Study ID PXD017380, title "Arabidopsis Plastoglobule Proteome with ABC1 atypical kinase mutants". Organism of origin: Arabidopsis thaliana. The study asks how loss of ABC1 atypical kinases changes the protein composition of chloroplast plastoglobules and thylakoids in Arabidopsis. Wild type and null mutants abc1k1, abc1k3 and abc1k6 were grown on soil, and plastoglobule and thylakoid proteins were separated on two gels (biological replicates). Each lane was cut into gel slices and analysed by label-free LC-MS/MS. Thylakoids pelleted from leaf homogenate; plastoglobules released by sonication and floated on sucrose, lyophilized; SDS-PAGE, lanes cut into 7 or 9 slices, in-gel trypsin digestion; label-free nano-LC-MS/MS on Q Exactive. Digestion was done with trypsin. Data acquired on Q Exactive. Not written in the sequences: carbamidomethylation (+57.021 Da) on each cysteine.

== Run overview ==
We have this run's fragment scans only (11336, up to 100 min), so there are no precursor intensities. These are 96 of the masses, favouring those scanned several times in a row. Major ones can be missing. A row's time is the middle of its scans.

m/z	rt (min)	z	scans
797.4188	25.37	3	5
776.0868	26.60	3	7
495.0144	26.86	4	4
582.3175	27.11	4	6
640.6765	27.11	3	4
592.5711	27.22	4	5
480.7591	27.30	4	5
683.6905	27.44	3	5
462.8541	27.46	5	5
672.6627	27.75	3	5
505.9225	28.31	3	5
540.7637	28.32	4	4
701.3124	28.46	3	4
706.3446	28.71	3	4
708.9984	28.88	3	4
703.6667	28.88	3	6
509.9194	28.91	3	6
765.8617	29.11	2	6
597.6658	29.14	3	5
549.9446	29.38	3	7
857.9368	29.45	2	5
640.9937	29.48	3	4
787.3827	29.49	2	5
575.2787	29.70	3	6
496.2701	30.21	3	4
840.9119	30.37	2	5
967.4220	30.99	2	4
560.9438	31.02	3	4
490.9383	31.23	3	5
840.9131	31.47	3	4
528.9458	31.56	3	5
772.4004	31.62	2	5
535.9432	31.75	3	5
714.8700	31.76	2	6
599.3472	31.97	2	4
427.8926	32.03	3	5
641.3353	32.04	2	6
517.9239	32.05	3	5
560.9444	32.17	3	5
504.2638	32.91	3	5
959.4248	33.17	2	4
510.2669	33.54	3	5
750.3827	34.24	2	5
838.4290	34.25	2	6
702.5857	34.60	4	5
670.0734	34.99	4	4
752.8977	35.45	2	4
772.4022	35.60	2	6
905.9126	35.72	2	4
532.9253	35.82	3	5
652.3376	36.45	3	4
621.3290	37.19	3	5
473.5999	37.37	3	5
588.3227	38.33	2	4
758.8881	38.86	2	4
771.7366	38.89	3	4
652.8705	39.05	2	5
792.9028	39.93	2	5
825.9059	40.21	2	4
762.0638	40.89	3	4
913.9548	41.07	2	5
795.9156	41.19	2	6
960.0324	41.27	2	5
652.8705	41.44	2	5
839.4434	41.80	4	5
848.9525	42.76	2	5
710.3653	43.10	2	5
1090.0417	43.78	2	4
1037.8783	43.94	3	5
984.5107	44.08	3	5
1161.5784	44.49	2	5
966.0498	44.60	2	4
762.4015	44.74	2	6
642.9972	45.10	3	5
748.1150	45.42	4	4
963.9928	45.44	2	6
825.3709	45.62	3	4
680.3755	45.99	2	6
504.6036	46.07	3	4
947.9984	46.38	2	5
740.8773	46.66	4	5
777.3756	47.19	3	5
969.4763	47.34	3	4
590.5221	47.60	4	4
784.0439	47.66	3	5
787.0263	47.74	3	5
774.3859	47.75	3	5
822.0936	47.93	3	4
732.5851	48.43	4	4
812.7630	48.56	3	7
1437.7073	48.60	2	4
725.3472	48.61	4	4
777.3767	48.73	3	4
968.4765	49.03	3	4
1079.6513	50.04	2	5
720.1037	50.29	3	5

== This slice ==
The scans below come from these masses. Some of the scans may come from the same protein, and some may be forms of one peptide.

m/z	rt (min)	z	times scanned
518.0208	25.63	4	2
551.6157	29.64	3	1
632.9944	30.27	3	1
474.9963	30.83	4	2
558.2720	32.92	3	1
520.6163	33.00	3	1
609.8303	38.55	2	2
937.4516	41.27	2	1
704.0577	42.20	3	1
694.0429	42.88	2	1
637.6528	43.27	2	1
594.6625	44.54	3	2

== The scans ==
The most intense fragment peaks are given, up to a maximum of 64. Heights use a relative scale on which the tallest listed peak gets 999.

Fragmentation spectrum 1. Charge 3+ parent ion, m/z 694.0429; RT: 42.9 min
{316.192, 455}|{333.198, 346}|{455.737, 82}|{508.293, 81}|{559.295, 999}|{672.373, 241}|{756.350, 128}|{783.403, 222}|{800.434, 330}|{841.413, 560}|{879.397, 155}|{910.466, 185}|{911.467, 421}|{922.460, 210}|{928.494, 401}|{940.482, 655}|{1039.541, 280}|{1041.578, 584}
Matched peaks: 333.198 -> y2, 559.295 -> y4, 672.373 -> y5, 800.434 -> y6, 928.494 -> y7, 1041.578 -> y8, 841.413 -> b9, 940.482 -> b10, 1039.541 -> b11, 783.403 -> y6-NH3, 910.466 -> y7-H2O, 911.467 -> y7-NH3, 455.737 -> y7-H2O^2, 922.460 -> b10-H2O
Peptide matches: {"VGNPDSTGLVVIQQLPEWK": "very likely"}

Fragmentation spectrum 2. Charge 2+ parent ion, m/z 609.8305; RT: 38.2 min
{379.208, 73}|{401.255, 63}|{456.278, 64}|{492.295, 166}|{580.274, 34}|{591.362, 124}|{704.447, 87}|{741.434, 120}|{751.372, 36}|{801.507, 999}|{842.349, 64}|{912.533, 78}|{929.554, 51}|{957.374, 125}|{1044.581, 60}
Matched peaks: 379.208 -> y3, 492.295 -> y4, 591.362 -> y5, 704.447 -> y6, 801.507 -> y7, 401.255 -> y7^2, 929.554 -> y8, 1044.581 -> y9, 912.533 -> y8-NH3
Peptide matches: {"SSDQPLVLFGR": "near certain"}

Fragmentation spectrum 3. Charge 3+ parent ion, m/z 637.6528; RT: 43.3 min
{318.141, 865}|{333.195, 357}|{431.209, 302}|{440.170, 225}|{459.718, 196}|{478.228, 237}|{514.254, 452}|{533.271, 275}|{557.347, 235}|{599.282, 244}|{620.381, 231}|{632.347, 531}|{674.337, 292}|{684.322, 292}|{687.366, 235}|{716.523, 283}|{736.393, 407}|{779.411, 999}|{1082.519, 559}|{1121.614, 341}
Matched peaks: 333.195 -> y2, 533.271 -> y4, 632.347 -> y5, 779.411 -> y6, 1082.519 -> y9, 431.209 -> b4, 514.254 -> PSTLD internal
Peptide matches: {"STELPSTLDSTFVEAWK": "very likely"}

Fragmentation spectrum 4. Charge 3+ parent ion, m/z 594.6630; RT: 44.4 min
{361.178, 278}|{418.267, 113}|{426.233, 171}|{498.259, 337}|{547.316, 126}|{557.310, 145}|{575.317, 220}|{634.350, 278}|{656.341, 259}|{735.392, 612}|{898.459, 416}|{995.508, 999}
Matched peaks: 418.267 -> y4, 547.316 -> y5, 634.350 -> y6, 735.392 -> y7, 898.459 -> y8, 995.508 -> y9, 498.259 -> y9^2, 575.317 -> b5, 557.310 -> b5-H2O
Peptide matches: {"LTVNFVLPYTSELTGK": "very likely"}

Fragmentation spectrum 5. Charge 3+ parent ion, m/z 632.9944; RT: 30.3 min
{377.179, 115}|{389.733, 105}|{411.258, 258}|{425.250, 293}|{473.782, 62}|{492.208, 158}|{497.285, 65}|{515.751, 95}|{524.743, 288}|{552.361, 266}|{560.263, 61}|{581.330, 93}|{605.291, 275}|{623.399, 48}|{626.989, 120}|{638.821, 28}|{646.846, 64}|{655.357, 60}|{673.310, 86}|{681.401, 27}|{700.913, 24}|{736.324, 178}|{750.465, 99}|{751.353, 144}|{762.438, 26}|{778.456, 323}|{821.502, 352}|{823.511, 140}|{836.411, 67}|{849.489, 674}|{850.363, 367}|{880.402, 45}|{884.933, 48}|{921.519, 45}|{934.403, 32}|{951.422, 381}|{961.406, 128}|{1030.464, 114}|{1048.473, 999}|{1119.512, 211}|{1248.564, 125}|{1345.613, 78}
Matched peaks: 377.179 -> y3, 492.208 -> y4, 605.291 -> y5, 736.324 -> y6, 850.363 -> y7, 951.422 -> y8, 1048.473 -> y9, 524.743 -> y9^2, 1119.512 -> y10, 560.263 -> y10^2, 1248.564 -> y11, 1345.613 -> y12, 673.310 -> y12^2, 552.361 -> b5, 778.456 -> b7, 389.733 -> b7^2, 849.489 -> b8, 425.250 -> b8^2, 473.782 -> b9^2, 581.330 -> b11^2, 646.846 -> b12^2, 934.403 -> y8-NH3, 1030.464 -> y9-H2O, 750.465 -> a7, 821.502 -> a8, 626.989 -> p-H2O^3
Peptide matches: {"RKPGLPEAPTNMLDDSR": "near certain"}

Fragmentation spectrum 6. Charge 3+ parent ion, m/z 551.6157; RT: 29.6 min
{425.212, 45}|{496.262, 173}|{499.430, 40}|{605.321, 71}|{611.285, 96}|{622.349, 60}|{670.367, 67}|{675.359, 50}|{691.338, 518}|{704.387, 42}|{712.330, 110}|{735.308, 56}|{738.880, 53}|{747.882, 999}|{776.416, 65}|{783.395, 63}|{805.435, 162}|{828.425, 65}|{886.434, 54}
Matched peaks: 425.212 -> y3, 611.285 -> y5, 712.330 -> y6, 691.338 -> y12^2, 747.882 -> y13^2, 783.395 -> y14^2, 828.425 -> b8, 738.880 -> y13-H2O^2
Peptide matches: {"SAISRPESLTDAYSR": "near certain"}

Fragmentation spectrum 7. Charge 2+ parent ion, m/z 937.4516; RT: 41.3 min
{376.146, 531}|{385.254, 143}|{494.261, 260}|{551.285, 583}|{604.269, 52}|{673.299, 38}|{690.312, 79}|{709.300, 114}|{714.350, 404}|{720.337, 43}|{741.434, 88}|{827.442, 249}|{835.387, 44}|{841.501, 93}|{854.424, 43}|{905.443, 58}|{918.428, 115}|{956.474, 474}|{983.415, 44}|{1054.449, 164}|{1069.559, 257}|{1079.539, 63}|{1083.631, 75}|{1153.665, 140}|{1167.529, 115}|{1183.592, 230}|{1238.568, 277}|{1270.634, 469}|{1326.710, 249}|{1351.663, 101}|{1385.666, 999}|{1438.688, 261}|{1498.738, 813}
Matched peaks: 494.261 -> y4, 551.285 -> y5, 714.350 -> y6, 827.442 -> y7, 956.474 -> y8, 1069.559 -> y9, 1183.592 -> y10, 1270.634 -> y11, 1385.666 -> y12, 1498.738 -> y13, 604.269 -> b5, 918.428 -> b8, 854.424 -> b8-CH4SO
Peptide matches: {"DIM[Oxidation]LDSNIELYGPYSK": "near certain"}

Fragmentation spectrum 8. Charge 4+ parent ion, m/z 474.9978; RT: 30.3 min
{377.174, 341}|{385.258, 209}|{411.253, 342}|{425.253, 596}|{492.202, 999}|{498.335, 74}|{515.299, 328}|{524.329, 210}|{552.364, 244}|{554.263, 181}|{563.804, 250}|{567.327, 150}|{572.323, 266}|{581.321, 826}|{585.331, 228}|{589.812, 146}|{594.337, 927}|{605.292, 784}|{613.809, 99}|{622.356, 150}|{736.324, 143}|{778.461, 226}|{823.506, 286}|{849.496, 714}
The same neutral mass as scan 5, in a different charge state and at about the same time. The peaks in common include that scan's b7, b8, b8^2, b11^2, y3, y4, y5 and y6.
Matched peaks: 377.174 -> y3, 492.202 -> y4, 605.292 -> y5, 736.324 -> y6, 552.364 -> b5, 778.461 -> b7, 849.496 -> b8, 425.253 -> b8^2, 581.321 -> b11^2, 515.299 -> b10-H2O^2, 572.323 -> b11-H2O^2
Peptide matches: {"RKPGLPEAPTNMLDDSR": "very likely"}

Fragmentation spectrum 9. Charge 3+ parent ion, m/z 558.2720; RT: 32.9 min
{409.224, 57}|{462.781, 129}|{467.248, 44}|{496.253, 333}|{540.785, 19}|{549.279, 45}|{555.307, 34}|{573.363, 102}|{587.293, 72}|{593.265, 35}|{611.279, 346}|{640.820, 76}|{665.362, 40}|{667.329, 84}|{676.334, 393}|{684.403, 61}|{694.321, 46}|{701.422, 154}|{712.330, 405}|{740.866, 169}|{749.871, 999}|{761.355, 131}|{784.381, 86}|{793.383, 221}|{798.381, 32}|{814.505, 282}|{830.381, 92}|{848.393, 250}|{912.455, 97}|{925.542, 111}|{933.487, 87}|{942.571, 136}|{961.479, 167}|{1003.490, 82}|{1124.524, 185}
Matched peaks: 409.224 -> y3, 496.253 -> y4, 611.279 -> y5, 712.330 -> y6, 912.455 -> y8, 1124.524 -> y10, 640.820 -> y11^2, 676.334 -> y12^2, 749.871 -> y13^2, 793.383 -> y14^2, 549.279 -> b5, 761.355 -> b7, 848.393 -> b8, 961.479 -> b9, 593.265 -> y5-H2O, 694.321 -> y6-H2O, 667.329 -> y12-H2O^2, 740.866 -> y13-H2O^2, 784.381 -> y14-H2O^2, 830.381 -> b8-H2O, 933.487 -> a9
Peptide matches: {"SSFARPDSLTDSFSR": "near certain"}

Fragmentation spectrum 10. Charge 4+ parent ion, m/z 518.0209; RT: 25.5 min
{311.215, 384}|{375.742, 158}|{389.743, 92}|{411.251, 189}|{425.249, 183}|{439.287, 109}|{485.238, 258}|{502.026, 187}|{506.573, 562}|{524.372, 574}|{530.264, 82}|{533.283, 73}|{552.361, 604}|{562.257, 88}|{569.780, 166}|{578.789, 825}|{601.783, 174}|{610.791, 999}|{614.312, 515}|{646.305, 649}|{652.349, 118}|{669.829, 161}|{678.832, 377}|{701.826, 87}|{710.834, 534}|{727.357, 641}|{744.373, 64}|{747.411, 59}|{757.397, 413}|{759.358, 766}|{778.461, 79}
Compared with scan 8, the neutral mass is about 172.09 Da heavier. Recurring here: that scan's b5, b7 and b8^2.
Matched peaks: 533.283 -> y4, 562.257 -> y9^2, 610.791 -> y10^2, 646.305 -> y11^2, 710.834 -> y12^2, 759.358 -> y13^2, 506.573 -> y13^3, 552.361 -> b5, 778.461 -> b7, 425.249 -> b8^2, 744.373 -> y6-NH3, 530.264 -> y9-CH4SO^2, 578.789 -> y10-CH4SO^2, 601.783 -> y10-H2O^2, 614.312 -> y11-CH4SO^2, 678.832 -> y12-CH4SO^2, 701.826 -> y12-H2O^2, 727.357 -> y13-CH4SO^2, 524.372 -> a5, 502.026 -> p-CH4SO^4
Peptide matches: {"RKPGLPEAPTNM[Oxidation]LDDSRR": "very likely"}

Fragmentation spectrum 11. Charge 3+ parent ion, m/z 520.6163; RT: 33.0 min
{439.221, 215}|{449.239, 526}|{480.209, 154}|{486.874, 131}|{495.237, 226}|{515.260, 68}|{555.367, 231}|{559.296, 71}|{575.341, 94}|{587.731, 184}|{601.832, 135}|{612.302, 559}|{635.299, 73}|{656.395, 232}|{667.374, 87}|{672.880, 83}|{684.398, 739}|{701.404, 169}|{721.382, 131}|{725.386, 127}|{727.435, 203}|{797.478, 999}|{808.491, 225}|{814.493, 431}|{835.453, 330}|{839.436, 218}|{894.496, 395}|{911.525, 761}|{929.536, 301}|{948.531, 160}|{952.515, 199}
Matched peaks: 449.239 -> y5, 612.302 -> y6, 725.386 -> y7, 839.436 -> y8, 952.515 -> y9, 601.832 -> y11^2, 495.237 -> b4, 835.453 -> b7, 948.531 -> b8
Peptide matches: {"IM[Oxidation]PHLLNLYGSSAK": "near certain"}

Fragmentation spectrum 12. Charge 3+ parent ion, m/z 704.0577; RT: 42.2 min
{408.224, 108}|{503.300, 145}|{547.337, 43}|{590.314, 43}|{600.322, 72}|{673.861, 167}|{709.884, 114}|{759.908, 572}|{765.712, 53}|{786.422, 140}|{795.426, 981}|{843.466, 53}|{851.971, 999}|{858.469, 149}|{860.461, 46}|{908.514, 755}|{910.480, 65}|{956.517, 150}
Matched peaks: 503.300 -> y5, 956.517 -> y9, 600.322 -> y11^2, 673.861 -> y12^2, 759.908 -> y14^2, 795.426 -> y15^2, 851.971 -> y16^2, 908.514 -> y17^2, 408.224 -> b3, 786.422 -> y15-H2O^2, 843.466 -> y16-NH3^2
Peptide matches: {"FFIIATAFSRPQIDAIGSR": "very likely"}

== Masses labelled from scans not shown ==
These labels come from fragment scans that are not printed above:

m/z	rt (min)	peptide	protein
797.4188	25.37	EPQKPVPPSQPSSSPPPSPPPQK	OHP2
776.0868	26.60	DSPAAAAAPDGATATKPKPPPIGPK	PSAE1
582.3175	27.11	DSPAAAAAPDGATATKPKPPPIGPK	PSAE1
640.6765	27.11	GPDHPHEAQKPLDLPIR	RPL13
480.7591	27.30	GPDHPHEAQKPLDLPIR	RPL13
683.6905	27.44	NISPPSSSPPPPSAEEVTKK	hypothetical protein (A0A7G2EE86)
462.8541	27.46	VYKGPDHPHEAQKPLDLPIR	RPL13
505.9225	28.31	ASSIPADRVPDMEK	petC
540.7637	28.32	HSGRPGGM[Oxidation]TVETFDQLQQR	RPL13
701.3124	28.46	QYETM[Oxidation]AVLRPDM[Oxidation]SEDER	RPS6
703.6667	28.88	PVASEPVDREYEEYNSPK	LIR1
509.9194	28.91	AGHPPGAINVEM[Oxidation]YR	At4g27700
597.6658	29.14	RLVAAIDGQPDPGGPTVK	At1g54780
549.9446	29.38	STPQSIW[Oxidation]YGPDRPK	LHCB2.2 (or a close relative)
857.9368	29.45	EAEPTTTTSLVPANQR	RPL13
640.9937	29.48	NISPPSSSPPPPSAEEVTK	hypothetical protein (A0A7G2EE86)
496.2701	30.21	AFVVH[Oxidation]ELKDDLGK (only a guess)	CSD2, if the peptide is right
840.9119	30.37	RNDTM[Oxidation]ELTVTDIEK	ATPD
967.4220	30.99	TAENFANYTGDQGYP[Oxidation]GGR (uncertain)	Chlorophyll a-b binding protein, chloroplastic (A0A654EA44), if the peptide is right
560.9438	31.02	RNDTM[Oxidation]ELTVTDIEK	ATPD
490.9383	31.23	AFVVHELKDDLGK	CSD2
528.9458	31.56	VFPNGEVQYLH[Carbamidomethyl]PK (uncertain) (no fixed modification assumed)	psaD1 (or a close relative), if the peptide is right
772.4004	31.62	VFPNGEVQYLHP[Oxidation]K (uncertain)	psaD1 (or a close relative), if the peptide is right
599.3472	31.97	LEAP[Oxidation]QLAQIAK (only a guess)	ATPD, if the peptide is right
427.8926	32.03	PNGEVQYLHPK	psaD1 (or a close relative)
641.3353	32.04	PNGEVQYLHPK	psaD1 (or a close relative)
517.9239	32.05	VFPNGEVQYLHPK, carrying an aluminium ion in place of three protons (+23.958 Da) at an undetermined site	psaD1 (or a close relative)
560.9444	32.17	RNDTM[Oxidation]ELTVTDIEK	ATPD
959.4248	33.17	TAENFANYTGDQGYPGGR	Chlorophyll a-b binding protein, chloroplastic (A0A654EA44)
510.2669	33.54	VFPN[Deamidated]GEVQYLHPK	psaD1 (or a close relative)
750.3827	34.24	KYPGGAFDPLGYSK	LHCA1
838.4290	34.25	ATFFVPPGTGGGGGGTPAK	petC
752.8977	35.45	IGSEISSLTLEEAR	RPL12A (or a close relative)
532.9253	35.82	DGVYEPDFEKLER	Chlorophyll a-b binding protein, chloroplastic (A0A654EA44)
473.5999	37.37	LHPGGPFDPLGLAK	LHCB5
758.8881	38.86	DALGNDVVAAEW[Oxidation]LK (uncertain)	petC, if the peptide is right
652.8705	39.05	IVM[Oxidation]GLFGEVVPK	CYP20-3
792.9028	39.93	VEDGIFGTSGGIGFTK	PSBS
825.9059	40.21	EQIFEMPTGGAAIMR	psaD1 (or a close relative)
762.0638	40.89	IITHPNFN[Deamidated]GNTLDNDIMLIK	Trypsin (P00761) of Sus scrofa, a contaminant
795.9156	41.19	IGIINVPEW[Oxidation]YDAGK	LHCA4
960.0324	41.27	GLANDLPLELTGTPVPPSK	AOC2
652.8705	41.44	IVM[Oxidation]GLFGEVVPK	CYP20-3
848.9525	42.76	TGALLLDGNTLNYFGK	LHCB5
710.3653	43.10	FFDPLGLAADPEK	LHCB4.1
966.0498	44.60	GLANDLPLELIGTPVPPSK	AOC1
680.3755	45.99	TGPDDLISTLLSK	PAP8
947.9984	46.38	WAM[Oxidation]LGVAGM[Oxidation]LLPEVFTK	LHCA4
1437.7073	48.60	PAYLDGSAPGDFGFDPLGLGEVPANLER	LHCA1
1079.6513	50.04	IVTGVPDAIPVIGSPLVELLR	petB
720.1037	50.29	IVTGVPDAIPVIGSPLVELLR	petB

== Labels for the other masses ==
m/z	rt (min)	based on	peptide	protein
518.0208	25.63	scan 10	RKPGLPEAPTNM[Oxidation]LDDSRR	Transmembrane protein (A0A178VDT3)
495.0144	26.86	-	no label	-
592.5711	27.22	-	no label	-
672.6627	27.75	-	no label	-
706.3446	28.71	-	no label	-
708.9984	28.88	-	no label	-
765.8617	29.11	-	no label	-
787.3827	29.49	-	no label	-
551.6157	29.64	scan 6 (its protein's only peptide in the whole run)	SAISRPESLTDAYSR	PRA1B3 (rests on one peptide)
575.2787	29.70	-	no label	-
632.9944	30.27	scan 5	RKPGLPEAPTNMLDDSR	Transmembrane protein (A0A178VDT3)
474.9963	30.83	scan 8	RKPGLPEAPTNMLDDSR	Transmembrane protein (A0A178VDT3)
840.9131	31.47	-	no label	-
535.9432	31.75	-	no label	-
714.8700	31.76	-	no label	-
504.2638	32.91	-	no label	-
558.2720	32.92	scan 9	SSFARPDSLTDSFSR	PRA1B2
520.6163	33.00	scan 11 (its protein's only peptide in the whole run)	IM[Oxidation]PHLLNLYGSSAK	MUK11.15 (rests on one peptide)
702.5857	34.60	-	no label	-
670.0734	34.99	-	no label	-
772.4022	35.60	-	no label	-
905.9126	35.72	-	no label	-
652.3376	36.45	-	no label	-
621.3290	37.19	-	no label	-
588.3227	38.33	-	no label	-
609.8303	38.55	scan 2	SSDQPLVLFGR	PRA1B2
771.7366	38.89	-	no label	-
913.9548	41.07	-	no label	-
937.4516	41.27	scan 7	DIM[Oxidation]LDSNIELYGPYSK	PNSB3
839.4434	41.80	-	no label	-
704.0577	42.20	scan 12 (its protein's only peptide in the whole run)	FFIIATAFSRPQIDAIGSR	IJ (rests on one peptide)
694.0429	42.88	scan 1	VGNPDSTGLVVIQQLPEWK	PNSB3
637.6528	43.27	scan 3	STELPSTLDSTFVEAWK	At5g47030
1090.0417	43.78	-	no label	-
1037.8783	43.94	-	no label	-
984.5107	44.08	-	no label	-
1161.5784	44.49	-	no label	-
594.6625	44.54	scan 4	LTVNFVLPYTSELTGK	At5g47030
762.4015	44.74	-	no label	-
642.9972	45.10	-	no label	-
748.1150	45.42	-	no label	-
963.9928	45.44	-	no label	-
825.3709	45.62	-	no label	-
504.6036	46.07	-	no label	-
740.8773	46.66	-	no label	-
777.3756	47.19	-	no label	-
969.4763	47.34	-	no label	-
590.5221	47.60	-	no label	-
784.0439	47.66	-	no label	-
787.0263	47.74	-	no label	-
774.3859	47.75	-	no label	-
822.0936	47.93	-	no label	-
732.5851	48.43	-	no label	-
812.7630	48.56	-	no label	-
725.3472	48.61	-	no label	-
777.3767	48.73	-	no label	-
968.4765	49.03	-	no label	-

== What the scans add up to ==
- Scans 1 and 7: 2 peptides of Photosynthetic NDH subunit of subcomplex B 3, chloroplastic (PNSB3, Q9LU21). These scans cover residues 100-115 and 166-184 of its 204 residues.
- Scans 2 and 9: 2 peptides of PRA1 family protein B2 (PRA1B2, Q9SIY7). These scans cover residues 56-70 and 119-129 of its 213 residues.
- Scans 3 and 4: 2 peptides of ATP synthase subunit delta', mitochondrial (At5g47030, Q96252). These scans cover residues 27-43 and 73-88 of its 203 residues.
- Scans 5, 8 and 10: 2 peptides of Transmembrane protein (AXX17_At3g50660, A0A178VDT3). These scans cover residues 136-153 of its 201 residues.